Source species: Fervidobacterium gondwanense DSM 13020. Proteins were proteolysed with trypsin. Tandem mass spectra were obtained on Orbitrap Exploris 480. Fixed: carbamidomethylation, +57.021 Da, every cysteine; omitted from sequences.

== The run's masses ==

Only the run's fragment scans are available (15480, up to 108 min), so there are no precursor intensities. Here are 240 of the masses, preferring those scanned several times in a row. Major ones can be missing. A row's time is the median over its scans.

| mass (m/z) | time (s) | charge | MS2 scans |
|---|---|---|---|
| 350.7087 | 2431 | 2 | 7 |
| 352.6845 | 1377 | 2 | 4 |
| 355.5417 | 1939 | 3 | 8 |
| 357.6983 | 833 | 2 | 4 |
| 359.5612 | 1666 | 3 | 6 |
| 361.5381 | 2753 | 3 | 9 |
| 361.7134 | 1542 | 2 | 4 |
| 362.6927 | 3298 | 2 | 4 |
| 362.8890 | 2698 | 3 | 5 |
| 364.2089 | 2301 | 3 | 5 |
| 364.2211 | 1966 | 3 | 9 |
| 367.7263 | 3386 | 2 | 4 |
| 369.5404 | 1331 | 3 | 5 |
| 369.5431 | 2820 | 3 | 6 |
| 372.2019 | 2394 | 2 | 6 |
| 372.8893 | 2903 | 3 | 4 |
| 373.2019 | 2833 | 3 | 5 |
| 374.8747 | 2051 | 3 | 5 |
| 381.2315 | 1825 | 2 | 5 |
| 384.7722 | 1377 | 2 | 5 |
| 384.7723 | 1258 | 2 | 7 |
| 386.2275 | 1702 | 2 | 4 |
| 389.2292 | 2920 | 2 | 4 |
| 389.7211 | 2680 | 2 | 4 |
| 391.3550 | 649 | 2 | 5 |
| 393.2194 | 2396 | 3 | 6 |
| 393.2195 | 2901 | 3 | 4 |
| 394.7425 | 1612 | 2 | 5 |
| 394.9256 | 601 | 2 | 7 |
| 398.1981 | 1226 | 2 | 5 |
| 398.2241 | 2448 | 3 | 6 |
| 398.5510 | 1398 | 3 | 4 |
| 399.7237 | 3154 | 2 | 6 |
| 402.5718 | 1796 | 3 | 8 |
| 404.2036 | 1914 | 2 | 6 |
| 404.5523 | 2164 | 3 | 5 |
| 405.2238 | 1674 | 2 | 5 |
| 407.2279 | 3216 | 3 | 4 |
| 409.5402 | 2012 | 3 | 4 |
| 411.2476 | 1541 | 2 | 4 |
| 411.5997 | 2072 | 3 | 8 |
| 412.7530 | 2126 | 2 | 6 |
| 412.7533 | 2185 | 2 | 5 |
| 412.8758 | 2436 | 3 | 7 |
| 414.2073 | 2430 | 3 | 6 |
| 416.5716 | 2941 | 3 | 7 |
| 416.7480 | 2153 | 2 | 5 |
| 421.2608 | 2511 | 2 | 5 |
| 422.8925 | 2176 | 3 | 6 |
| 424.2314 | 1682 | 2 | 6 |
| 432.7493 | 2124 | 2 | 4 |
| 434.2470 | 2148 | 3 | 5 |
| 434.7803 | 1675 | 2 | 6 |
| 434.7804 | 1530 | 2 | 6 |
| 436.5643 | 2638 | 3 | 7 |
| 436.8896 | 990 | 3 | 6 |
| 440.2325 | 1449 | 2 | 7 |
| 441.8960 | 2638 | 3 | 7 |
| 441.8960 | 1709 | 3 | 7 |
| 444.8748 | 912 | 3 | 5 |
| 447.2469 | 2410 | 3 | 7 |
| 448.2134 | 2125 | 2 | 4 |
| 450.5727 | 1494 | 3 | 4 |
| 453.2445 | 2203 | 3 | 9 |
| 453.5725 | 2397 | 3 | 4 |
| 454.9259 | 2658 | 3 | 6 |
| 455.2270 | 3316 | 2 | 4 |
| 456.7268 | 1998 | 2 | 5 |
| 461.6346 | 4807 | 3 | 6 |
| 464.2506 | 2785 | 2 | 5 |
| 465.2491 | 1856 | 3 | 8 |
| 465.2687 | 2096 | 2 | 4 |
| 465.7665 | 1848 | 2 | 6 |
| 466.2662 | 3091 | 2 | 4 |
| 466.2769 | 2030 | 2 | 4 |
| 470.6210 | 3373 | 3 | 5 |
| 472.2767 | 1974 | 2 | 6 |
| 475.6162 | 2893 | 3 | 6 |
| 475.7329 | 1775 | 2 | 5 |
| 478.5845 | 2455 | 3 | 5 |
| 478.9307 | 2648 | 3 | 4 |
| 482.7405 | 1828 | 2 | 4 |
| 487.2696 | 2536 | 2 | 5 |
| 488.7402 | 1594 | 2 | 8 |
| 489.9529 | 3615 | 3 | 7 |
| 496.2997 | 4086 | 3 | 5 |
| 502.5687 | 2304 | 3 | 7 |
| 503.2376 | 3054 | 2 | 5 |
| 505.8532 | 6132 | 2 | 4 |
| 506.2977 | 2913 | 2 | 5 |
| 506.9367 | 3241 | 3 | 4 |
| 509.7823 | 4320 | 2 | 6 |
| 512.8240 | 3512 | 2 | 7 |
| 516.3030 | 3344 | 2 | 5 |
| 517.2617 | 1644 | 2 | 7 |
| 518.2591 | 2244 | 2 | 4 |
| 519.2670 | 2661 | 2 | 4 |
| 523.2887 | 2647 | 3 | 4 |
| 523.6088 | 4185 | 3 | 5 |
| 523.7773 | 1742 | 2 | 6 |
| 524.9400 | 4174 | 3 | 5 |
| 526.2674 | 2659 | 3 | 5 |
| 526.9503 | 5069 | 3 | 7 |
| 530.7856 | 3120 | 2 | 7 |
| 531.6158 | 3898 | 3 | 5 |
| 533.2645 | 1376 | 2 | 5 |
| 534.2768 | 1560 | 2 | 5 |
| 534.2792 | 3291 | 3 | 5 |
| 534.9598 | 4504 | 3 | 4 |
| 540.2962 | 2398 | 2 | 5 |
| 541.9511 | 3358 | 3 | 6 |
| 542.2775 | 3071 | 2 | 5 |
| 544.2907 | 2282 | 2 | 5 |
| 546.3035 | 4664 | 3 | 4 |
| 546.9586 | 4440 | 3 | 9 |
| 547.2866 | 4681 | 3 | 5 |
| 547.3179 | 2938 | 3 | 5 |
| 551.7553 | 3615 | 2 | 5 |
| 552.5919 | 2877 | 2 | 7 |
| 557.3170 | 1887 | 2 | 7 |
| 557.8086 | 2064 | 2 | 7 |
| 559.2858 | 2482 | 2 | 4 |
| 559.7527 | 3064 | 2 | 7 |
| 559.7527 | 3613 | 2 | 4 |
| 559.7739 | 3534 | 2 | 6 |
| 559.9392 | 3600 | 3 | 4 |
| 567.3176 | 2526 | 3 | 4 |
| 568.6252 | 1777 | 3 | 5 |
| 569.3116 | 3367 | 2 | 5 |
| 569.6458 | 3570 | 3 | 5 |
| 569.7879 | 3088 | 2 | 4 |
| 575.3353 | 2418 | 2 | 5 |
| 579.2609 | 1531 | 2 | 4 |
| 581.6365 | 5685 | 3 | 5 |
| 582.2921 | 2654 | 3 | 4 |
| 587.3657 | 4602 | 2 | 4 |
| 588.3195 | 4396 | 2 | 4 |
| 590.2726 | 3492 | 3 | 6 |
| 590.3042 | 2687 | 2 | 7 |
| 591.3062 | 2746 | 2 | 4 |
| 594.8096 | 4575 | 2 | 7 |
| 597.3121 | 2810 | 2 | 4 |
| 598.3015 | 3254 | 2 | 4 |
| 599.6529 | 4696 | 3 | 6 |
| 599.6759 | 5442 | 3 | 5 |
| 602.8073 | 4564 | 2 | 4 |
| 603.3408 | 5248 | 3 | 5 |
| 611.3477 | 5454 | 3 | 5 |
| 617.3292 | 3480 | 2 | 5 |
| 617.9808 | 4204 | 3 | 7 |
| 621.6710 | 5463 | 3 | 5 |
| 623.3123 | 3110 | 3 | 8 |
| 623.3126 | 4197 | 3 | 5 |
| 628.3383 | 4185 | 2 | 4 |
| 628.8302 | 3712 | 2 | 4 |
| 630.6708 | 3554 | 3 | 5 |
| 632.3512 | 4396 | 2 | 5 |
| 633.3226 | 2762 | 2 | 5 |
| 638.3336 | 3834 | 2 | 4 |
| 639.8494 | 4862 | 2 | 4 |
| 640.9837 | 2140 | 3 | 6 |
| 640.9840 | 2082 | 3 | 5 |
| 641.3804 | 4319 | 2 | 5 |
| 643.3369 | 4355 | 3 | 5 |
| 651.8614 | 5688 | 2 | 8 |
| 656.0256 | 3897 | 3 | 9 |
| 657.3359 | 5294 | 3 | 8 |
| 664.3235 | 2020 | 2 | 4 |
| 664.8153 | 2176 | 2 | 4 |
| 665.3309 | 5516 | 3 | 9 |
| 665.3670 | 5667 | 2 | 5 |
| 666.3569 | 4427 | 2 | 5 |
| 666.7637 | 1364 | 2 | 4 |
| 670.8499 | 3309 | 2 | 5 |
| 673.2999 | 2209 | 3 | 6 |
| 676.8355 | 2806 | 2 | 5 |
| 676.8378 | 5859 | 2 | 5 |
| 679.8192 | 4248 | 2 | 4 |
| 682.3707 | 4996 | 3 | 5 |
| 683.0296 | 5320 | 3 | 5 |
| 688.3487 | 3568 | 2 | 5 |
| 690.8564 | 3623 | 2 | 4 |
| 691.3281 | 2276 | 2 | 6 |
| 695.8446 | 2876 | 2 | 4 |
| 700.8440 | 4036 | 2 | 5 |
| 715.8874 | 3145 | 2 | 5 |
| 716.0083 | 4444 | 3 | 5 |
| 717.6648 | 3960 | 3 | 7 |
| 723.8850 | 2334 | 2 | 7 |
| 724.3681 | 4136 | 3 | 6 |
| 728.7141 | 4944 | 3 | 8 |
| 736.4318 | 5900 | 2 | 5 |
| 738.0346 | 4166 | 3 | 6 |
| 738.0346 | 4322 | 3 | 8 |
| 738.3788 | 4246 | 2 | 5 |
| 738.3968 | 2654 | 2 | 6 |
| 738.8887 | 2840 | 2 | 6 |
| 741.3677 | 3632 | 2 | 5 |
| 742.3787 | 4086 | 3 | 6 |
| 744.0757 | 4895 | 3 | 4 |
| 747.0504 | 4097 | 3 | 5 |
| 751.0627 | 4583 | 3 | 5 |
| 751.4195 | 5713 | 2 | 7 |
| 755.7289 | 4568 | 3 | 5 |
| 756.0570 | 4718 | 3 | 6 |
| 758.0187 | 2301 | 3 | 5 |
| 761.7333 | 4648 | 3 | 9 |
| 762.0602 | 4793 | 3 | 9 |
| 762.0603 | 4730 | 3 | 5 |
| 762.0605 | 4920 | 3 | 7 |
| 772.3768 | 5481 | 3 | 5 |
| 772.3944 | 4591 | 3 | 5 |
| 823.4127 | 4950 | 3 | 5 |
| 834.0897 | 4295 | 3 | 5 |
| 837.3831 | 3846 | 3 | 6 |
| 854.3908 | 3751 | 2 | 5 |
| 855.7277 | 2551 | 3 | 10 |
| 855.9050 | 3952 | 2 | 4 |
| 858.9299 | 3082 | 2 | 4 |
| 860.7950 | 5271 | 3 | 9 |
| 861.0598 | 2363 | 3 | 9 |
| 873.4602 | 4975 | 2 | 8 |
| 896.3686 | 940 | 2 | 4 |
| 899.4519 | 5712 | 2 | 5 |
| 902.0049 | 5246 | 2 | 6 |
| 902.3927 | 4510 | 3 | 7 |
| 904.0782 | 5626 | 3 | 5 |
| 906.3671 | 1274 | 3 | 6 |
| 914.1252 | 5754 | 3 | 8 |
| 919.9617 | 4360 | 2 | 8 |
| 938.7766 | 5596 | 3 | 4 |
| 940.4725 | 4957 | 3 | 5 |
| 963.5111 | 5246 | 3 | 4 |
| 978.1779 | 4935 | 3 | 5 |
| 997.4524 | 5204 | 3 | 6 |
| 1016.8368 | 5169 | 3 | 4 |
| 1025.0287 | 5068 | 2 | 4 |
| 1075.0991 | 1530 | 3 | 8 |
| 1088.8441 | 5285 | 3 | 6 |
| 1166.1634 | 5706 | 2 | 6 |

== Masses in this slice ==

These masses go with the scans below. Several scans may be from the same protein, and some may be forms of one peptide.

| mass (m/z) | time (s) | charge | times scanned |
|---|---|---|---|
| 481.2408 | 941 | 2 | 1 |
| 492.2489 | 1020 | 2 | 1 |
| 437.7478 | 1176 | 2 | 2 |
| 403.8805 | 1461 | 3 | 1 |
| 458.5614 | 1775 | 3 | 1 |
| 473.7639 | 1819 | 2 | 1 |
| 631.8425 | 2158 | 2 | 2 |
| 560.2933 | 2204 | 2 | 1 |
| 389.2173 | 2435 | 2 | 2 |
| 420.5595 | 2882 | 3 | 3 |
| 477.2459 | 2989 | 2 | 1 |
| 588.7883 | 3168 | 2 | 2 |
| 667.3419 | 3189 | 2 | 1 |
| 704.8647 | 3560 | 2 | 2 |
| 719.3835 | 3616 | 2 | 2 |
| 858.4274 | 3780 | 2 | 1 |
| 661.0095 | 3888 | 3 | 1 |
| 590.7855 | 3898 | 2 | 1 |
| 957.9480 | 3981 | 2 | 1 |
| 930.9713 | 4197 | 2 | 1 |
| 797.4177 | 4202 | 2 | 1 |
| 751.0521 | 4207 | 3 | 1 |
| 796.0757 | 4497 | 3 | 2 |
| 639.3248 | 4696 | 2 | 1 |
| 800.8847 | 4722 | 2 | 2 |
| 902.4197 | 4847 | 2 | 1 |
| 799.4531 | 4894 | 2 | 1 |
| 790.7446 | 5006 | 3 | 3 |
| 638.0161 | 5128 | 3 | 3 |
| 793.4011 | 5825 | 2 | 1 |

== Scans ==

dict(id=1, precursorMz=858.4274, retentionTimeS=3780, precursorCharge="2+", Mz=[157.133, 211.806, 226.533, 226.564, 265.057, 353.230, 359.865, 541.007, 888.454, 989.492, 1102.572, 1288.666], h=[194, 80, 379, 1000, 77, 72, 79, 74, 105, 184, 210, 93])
Ions assigned: y7 (888.454), y8 (989.492), y9 (1102.572), a2 (157.133)
Proposed peptide: AIENGELTEEVLNER
How sure: 0.60

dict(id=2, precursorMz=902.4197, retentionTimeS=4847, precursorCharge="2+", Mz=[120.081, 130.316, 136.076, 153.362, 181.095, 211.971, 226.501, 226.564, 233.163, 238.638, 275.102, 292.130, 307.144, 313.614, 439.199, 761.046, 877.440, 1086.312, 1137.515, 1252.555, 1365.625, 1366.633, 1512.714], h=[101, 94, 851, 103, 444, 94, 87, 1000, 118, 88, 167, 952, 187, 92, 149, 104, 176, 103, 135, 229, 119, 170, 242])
Ions assigned: y2 (307.144), y7 (877.440), y9 (1137.515), y10 (1252.555), y11 (1365.625), y12 (1512.714), b2 (292.130), b3 (439.199), b2-NH3 (275.102), F immonium (120.081), Y immonium (136.076), y11 isotope (1366.633)
Proposed peptide: YQFLDMETEQVLCK
How sure: 0.90

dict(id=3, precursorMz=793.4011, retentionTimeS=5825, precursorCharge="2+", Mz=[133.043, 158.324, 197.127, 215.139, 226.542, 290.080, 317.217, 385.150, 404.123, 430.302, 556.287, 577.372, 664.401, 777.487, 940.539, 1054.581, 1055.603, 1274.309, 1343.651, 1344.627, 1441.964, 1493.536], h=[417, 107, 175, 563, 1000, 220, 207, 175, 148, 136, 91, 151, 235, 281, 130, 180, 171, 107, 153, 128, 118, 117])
Ions assigned: y3 (317.217), y4 (430.302), y5 (577.372), y6 (664.401), y7 (777.487), y8 (940.539), y9 (1054.581), y11 (1343.651), b3-H2O (385.150), a2 (215.139), CE internal (290.080), CEN internal (404.123), C(cam) immonium (133.043)
Proposed peptide: EICENYLSFLGIK
How sure: 0.99

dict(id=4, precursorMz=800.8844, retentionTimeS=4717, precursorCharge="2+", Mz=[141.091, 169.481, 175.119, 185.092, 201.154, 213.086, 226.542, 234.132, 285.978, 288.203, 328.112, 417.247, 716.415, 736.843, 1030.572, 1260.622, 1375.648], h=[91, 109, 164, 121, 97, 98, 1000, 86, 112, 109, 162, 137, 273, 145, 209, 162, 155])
Ions assigned: y1 (175.119), y2 (288.203), y3 (417.247), y5 (716.415), y8 (1030.572), y10 (1260.622), y11 (1375.648), y12 2+ (736.843), PD-CO internal (185.092), PD internal (213.086), PDD internal (328.112)
Proposed peptide: GAPDDDSNLWIEIR
How sure: 0.99

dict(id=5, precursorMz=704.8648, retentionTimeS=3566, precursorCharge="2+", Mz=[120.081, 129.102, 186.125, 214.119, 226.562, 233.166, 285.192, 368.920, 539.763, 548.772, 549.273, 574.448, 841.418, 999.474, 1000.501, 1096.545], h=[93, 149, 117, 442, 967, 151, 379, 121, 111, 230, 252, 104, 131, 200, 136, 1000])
Ions assigned: y7 (841.418), y9 (999.474), y10 (1096.545), y10 2+ (548.772), b3 (214.119), y10-H2O 2+ (539.763), a2 (129.102), a3 (186.125), F immonium (120.081), y10 2+ isotope (549.273)
Proposed peptide: VGGVPGTSYFTAPR
How sure: 0.90

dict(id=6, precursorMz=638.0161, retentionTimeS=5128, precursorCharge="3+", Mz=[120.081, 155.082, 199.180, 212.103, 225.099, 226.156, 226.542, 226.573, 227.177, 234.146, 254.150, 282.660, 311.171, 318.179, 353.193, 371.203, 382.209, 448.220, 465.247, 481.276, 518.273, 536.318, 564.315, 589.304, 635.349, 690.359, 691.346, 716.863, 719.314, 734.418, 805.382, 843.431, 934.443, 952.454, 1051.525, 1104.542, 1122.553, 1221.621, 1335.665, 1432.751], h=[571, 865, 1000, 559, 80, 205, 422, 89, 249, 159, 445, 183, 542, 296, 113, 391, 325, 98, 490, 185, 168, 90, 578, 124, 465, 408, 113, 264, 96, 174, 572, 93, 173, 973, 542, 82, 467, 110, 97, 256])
Ions assigned: y2 (234.146), y3 (371.203), y4 (518.273), y5 (589.304), y6 (690.359), y7 (805.382), y8 (952.454), y9 (1051.525), y10 (1122.553), y11 (1221.621), y12 (1335.665), y13 2+ (716.863), y16 2+ (843.431), b2 (227.177), y3-H2O (353.193), y8-H2O (934.443), y10-H2O (1104.542), a2 (199.180), PG internal (155.082), PN internal (212.103), HS internal (225.099), PGV internal (254.150), VPN internal (311.171), AVF internal (318.179), PNVA internal (382.209), PGVPN internal (465.247), PNVAV internal (481.276), PGVPNV internal (564.315), F immonium (120.081)
Proposed peptide: LLPGVPNVAVFDTAFHSK
How sure: 0.99

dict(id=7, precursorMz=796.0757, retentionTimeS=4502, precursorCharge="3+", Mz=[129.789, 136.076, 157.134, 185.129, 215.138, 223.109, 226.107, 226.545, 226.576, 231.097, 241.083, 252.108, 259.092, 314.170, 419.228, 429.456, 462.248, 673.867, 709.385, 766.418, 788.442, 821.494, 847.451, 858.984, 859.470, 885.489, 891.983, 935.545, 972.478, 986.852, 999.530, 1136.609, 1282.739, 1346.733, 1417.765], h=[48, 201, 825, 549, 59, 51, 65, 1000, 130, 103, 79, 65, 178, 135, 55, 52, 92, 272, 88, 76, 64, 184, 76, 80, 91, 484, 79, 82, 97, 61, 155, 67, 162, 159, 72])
Ions assigned: y7 (788.442), y8 (885.489), y9 (999.530), y12 (1346.733), y12 2+ (673.867), y13 (1417.765), y13 2+ (709.385), y15 2+ (847.451), b2 (185.129), b3 (314.170), y8-CH4SO (821.494), a2 (157.134), EE-CO internal (231.097), EE-H2O internal (241.083), HN internal (252.108), EE internal (259.092), PLHN internal (462.248), Y immonium (136.076)
Proposed peptide: ALEEYSYLAPLHNPPNIM[Oxidation]GIK
How sure: 0.90

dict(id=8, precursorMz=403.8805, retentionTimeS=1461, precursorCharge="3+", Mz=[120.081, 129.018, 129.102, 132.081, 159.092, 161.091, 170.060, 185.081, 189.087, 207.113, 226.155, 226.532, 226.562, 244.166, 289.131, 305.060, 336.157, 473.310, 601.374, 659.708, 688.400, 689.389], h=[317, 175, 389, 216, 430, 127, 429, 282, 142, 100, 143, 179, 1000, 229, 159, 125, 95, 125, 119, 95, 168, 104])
Ions assigned: y2 (244.166), y4 (473.310), y6 (601.374), y7 (688.400), y1-H2O (129.102), y2-H2O (226.155), FST internal (336.157), F immonium (120.081), W immonium (159.092)
Proposed peptide: WFSTSGATKPK
How sure: 0.90

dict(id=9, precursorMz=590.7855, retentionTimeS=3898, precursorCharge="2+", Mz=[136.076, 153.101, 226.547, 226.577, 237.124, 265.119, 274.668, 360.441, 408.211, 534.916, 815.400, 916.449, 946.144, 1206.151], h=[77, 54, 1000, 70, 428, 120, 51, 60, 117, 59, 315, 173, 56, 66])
Ions assigned: y6 (815.400), y6 2+ (408.211), y7 (916.449), b2 (265.119), a2 (237.124), Y immonium (136.076)
Proposed peptide: TYTPEDLWR
How sure: 0.90

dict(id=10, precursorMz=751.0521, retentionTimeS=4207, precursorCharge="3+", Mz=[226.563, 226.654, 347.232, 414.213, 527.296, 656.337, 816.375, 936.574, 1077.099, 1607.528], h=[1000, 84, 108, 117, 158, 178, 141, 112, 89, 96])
Ions assigned: y3 (347.232), y8 (936.574), b3 (414.213), b4 (527.296), b5 (656.337), b6 (816.375)
Proposed peptide: RQEIECQNQEYSLLLSIK
How sure: 0.90

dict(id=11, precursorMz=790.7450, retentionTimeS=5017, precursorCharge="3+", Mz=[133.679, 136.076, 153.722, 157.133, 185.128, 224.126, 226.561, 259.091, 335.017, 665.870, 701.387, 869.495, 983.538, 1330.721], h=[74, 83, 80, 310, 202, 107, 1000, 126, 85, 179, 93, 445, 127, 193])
Relative to scan 7, the neutral mass is about 15.99 Da lighter. Recurring here: that scan's b2. Shifted by that mass, divided by the ion's charge: scan 7's y8 to 869.495, y9 to 983.538, y12 to 1330.721, y12 2+ to 665.870, y13 2+ to 701.387.
Ions assigned: y8 (869.495), y9 (983.538), y12 (1330.721), y12 2+ (665.870), y13 2+ (701.387), b2 (185.128), a2 (157.133), EE internal (259.091), Y immonium (136.076)
Proposed peptide: ALEEYSYLAPLHNPPNIMGIK
How sure: 0.90

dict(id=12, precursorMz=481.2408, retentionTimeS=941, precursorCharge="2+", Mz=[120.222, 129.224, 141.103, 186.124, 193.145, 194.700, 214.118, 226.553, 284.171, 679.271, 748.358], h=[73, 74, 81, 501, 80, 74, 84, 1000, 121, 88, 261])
Ions assigned: y2 (284.171), y6 (748.358), b2 (214.118), a2 (186.124)
Proposed peptide: NVSETFHK
How sure: 0.45

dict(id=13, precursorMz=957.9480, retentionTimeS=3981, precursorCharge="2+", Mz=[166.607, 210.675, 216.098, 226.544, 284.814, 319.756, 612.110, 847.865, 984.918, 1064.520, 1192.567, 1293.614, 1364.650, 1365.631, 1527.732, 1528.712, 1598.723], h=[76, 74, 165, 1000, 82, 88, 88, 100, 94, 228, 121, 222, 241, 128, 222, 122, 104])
Ions assigned: y9 (1192.567), y10 (1293.614), y11 (1364.650), b2 (216.098)
Proposed peptide: NTTAYATQYDLYAYTR
How sure: 0.90

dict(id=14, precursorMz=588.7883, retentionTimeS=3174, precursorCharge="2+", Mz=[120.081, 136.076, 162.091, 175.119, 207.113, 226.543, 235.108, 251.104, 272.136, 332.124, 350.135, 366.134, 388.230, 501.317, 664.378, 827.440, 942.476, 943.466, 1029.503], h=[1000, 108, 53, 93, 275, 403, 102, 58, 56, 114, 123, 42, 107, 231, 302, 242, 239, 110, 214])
Ions assigned: y1 (175.119), y3 (388.230), y4 (501.317), y5 (664.378), y6 (827.440), y7 (942.476), y8 (1029.503), b2 (235.108), b3 (350.135), y2-NH3 (272.136), b3-H2O (332.124), a2 (207.113), F immonium (120.081), Y immonium (136.076)
Proposed peptide: FSDYYIVNR
How sure: 0.99

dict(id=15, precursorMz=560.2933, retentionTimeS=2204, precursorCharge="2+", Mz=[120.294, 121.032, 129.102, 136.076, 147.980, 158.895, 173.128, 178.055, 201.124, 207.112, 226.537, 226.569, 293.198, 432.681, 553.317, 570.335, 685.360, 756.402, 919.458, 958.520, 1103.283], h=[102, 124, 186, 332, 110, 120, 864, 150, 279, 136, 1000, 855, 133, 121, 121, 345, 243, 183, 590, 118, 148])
Ions assigned: y6 (570.335), y7 (685.360), y8 (756.402), y9 (919.458), b2 (201.124), y6-NH3 (553.317), a2 (173.128), Y immonium (136.076)
Proposed peptide: TVYADGPAGLR
How sure: 0.90

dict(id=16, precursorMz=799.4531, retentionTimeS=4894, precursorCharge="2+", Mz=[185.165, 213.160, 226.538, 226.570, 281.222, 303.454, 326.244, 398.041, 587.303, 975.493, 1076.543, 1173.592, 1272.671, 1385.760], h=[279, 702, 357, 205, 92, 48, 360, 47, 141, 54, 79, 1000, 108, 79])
Ions assigned: y8 (975.493), y9 (1076.543), y10 (1173.592), y10 2+ (587.303), y11 (1272.671), y12 (1385.760), b2 (213.160), b3 (326.244), a2 (185.165)
Proposed peptide: VLLVPTNEELMIAR
How sure: 0.90

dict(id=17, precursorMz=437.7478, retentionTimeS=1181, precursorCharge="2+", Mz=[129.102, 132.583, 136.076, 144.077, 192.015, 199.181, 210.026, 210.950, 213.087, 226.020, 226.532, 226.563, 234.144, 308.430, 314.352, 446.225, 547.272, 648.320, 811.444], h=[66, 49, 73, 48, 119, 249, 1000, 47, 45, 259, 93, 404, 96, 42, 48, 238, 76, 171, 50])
Ions assigned: y2 (234.144), y4 (446.225), y5 (547.272), y6 (648.320), y1-H2O (129.102), a2 (199.181)
Proposed peptide: IITTPDSK
How sure: 0.99

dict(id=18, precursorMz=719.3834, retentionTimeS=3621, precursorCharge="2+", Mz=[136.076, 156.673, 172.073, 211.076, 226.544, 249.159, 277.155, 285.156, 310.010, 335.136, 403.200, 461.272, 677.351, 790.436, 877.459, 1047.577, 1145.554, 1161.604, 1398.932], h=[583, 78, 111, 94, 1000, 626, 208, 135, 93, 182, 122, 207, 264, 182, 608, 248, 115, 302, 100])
Ions assigned: y4 (461.272), y6 (677.351), y7 (790.436), y8 (877.459), y10 (1047.577), y11 (1161.604), b2 (277.155), a2 (249.159), NG internal (172.073), NGL internal (285.156), YNG internal (335.136), Y immonium (136.076)
Proposed peptide: IYNGLSLTDSNLK
How sure: 0.99

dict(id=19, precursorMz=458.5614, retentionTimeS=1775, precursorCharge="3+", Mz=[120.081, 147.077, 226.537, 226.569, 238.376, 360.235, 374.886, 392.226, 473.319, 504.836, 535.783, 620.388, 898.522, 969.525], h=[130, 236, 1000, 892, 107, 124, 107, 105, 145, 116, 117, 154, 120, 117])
Ions assigned: y3 (360.235), y4 (473.319), y5 (620.388), y6 2+ (392.226), y8 (969.525), y9 2+ (535.783), a2 (147.077), F immonium (120.081)
Proposed peptide: SSETGEYFIGRK
How sure: 0.99

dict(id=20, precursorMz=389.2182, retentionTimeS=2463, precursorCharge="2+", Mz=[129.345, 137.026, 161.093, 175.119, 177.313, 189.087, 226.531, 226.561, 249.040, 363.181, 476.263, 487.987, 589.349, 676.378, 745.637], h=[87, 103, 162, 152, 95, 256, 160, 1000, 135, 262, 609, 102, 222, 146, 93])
Ions assigned: y1 (175.119), y3 (363.181), y4 (476.263), y5 (589.349), y6 (676.378), b2 (189.087), a2 (161.093)
Proposed peptide: TSILGMR
How sure: 0.99

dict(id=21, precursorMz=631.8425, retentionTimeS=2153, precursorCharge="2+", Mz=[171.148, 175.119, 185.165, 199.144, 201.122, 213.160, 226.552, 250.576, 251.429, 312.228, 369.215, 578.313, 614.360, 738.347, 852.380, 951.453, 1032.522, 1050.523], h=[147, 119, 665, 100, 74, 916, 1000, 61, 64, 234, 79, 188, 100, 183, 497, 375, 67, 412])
Ions assigned: y6 (578.313), y7 (738.347), y8 (852.380), y9 (951.453), y10 (1050.523), b2 (213.160), b3 (312.228), y10-H2O (1032.522), a2 (185.165), VV-CO internal (171.148), VV internal (199.144), SI internal (201.122)
Proposed peptide: VLVVNCGSSSIK
How sure: 0.90

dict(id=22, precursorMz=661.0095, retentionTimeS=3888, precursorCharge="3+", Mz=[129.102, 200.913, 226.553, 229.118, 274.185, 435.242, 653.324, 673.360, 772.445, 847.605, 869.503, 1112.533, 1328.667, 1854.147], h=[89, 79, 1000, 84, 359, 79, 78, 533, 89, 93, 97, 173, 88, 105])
Ions assigned: y2 (274.185), y6 (673.360), y7 (772.445), y8 2+ (435.242), b2 (229.118), b6 (653.324), b10 (1112.533)
Proposed peptide: LDVSTHPFTNPVGLNDVR
How sure: 0.90

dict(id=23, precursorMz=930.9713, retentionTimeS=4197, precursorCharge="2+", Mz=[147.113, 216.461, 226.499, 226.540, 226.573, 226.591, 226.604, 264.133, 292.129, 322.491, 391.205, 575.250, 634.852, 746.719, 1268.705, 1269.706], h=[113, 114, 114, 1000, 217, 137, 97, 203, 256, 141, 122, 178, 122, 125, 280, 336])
Ions assigned: y1 (147.113), y11 (1268.705), y11 2+ (634.852), b2 (292.129), b3 (391.205), b5-H2O (575.250), a2 (264.133), y11 isotope (1269.706)
Proposed peptide: QYVSDPDNNLDQIVLK
How sure: 0.90

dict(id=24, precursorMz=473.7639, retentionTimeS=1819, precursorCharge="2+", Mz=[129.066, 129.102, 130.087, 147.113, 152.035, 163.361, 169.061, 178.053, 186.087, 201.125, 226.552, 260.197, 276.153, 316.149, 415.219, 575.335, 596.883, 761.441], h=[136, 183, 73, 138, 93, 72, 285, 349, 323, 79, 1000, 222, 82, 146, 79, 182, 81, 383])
Ions assigned: y1 (147.113), y2 (260.197), y5 (575.335), y7 (761.441), b2 (186.087), y1-H2O (129.102), y1-NH3 (130.087), b2-NH3 (169.061), VT internal (201.125), TVD internal (316.149), VTVD internal (415.219)
Proposed peptide: GQSVTVDLK
How sure: 0.98

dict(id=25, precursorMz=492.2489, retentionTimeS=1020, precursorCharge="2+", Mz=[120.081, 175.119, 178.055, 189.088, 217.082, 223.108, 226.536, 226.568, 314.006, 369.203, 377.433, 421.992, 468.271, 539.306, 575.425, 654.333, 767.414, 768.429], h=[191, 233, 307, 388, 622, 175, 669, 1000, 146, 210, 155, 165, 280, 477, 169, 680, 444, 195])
Ions assigned: y1 (175.119), y3 (369.203), y4 (468.271), y5 (539.306), y6 (654.333), y7 (767.414), b2 (217.082), a2 (189.088)
Proposed peptide: SEIDAVGHR
How sure: 0.99

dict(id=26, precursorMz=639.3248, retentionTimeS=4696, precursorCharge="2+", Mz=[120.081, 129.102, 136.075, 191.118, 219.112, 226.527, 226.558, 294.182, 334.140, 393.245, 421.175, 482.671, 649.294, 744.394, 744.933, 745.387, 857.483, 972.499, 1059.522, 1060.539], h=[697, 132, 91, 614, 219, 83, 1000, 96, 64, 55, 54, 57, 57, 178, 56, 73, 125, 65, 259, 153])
Ions assigned: y2 (294.182), y3 (393.245), y6 (744.394), y7 (857.483), y8 (972.499), y9 (1059.522), b2 (219.112), b4 (421.175), y1-H2O (129.102), a2 (191.118), F immonium (120.081), Y immonium (136.075)
Proposed peptide: AFSDISTYVFK
How sure: 0.99

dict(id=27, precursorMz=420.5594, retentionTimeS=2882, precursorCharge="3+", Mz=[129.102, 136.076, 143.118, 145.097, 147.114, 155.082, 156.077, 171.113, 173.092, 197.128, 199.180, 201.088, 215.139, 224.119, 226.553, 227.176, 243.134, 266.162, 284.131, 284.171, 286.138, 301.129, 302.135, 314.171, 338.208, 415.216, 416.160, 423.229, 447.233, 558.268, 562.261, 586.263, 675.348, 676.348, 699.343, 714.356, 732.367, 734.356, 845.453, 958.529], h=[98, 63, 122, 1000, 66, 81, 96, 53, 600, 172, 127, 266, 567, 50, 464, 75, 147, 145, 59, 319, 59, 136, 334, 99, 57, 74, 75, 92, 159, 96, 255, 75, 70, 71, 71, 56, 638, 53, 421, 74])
Ions assigned: y1 (147.114), y2 (284.171), y3 (447.233), y3 2+ (224.119), y4 (562.261), y5 (675.348), y6 (732.367), y7 (845.453), y7 2+ (423.229), y8 (958.529), b2 (173.092), b3 (302.135), b4 (415.216), y1-H2O (129.102), y2-H2O (266.162), y6-H2O (714.356), b2-H2O (155.082), a2 (145.097), LG-CO internal (143.118), LG internal (171.113), IL-CO internal (199.180), AE internal (201.088), EI-CO internal (215.139), IL internal (227.176), EI internal (243.134), GLD internal (286.138), YH internal (301.129), AEI internal (314.171), DYH internal (416.160), Y immonium (136.076)
Proposed peptide: TAEILGLDYHK
How sure: 0.99

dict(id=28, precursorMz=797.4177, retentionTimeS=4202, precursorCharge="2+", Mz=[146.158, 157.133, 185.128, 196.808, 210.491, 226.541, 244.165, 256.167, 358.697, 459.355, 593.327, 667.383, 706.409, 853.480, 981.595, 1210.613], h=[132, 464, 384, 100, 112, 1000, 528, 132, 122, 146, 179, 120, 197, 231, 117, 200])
Ions assigned: y2 (244.165), y5 (593.327), y6 (706.409), y7 (853.480), b2 (185.128), b3 (256.167), a2 (157.133)
Proposed peptide: ALAENNQFLTTFPK
How sure: 0.90

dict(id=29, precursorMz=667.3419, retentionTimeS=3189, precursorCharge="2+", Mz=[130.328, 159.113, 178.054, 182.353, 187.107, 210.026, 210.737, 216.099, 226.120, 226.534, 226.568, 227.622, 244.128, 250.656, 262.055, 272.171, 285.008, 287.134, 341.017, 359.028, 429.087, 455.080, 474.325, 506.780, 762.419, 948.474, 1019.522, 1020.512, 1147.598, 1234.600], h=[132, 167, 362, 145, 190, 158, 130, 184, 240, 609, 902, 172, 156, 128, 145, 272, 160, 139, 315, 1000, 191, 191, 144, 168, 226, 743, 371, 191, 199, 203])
Ions assigned: y2 (272.171), y6 (762.419), y8 (948.474), y9 (1019.522), y12 (1234.600), b2 (187.107), b3 (244.128), b3-H2O (226.120), a2 (159.113), SGA internal (216.099), SGAA internal (287.134)
Proposed peptide: VSGAAGETFEIPR
How sure: 0.99

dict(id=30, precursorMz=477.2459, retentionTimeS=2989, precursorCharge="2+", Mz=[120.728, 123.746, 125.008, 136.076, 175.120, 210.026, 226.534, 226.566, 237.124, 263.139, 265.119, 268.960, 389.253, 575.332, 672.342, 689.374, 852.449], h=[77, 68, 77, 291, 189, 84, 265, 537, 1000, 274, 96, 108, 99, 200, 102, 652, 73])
Ions assigned: y1 (175.120), y3 (389.253), y4 (575.332), y5 (689.374), b2 (265.119), y5-NH3 (672.342), a2 (237.124), Y immonium (136.076)
Proposed peptide: TYNWTLR
How sure: 0.99

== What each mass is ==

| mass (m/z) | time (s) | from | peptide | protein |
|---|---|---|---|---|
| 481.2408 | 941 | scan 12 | NVSETFHK (only a guess) | Beta-glucosidase (A0A1M7THI1), if the peptide is right |
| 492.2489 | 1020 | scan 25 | SEIDAVGHR | ackA |
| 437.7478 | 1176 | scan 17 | IITTPDSK | ackA |
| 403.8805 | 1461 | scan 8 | WFSTSGATKPK | Ig-like domain-containing protein (A0A1M7TDV6) |
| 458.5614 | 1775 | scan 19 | SSETGEYFIGRK | L-glutamine synthetase (A0A1M7T6R9) |
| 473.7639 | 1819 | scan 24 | GQSVTVDLK | Ig-like domain-containing protein (A0A1M7TDV6) |
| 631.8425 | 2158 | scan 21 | VLVVNCGSSSIK | ackA |
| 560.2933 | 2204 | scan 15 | TVYADGPAGLR | Beta-glucosidase (A0A1M7THI1) |
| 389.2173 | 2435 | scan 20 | TSILGMR | Ig-like domain-containing protein (A0A1M7TDV6) |
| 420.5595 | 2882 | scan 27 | TAEILGLDYHK | ackA |
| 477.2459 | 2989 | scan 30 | TYNWTLR | Ig-like domain-containing protein (A0A1M7TDV6) |
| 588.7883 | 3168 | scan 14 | FSDYYIVNR | Ig-like domain-containing protein (A0A1M7TDV6) |
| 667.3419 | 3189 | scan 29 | VSGAAGETFEIPR | Beta-glucosidase (A0A1M7THI1) |
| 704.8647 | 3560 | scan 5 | VGGVPGTSYFTAPR | Ig-like domain-containing protein (A0A1M7TDV6) |
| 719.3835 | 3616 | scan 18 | IYNGLSLTDSNLK | Ig-like domain-containing protein (A0A1M7TDV6) |
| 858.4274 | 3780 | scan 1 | AIENGELTEEVLNER (uncertain) | Beta-glucosidase (A0A1M7THI1), if the peptide is right |
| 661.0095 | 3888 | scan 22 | LDVSTHPFTNPVGLNDVR | Metal-dependent carboxypeptidase (A0A1M7S860) |
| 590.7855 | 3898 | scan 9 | TYTPEDLWR | Metal-dependent carboxypeptidase (A0A1M7S860) |
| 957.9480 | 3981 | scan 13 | NTTAYATQYDLYAYTR | Ig-like domain-containing protein (A0A1M7TDV6) |
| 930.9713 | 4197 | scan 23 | QYVSDPDNNLDQIVLK | Ig-like domain-containing protein (A0A1M7TDV6) |
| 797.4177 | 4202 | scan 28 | ALAENNQFLTTFPK | L-glutamine synthetase (A0A1M7T6R9) |
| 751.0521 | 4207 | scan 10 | RQEIECQNQEYSLLLSIK | - |
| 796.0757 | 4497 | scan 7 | ALEEYSYLAPLHNPPNIM[Oxidation]GIK | ackA |
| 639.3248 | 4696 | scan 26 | AFSDISTYVFK | Metal-dependent carboxypeptidase (A0A1M7S860) |
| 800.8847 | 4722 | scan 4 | GAPDDDSNLWIEIR | Ig-like domain-containing protein (A0A1M7TDV6) |
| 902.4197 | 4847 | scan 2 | YQFLDMETEQVLCK | ackA |
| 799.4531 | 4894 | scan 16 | VLLVPTNEELMIAR | ackA |
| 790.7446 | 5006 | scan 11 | ALEEYSYLAPLHNPPNIMGIK | ackA |
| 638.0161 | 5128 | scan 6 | LLPGVPNVAVFDTAFHSK | ackA |
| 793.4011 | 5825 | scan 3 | EICENYLSFLGIK | ackA |

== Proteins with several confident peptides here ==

- Scans 2, 3, 6, 7, 11, 16, 17, 21, 25 and 27: 9 peptides of Acetate kinase (ackA, A0A1M7TBT8). These scans cover residues 3-28, 82-90, 111-131, 136-153, 190-200, 342-354, 368-375 and 378-391 of its 406 residues.
- Scans 4, 5, 8, 13, 14, 18, 20, 23, 24 and 30: 10 peptides of Ig-like domain-containing protein (SAMN02745226_01889, A0A1M7TDV6). These scans cover residues 46-70, 270-276, 352-365, 425-440, 470-483, 487-497, 647-655, 681-687 and 694-706 of its 742 residues.
- Scans 9, 22 and 26: 3 peptides of Metal-dependent carboxypeptidase (SAMN02745226_00632, A0A1M7S860). These scans cover residues 43-53, 220-237 and 319-327 of its 492 residues.
- Scans 15 and 29: 2 peptides of Beta-glucosidase (SAMN02745226_01994, A0A1M7THI1). These scans cover residues 38-50 and 56-66 of its 714 residues. Scans 1 and 12 may belong here too.
- Scans 19 and 28: 2 peptides of L-glutamine synthetase (SAMN02745226_01613, A0A1M7T6R9). These scans cover residues 158-169 and 411-424 of its 456 residues.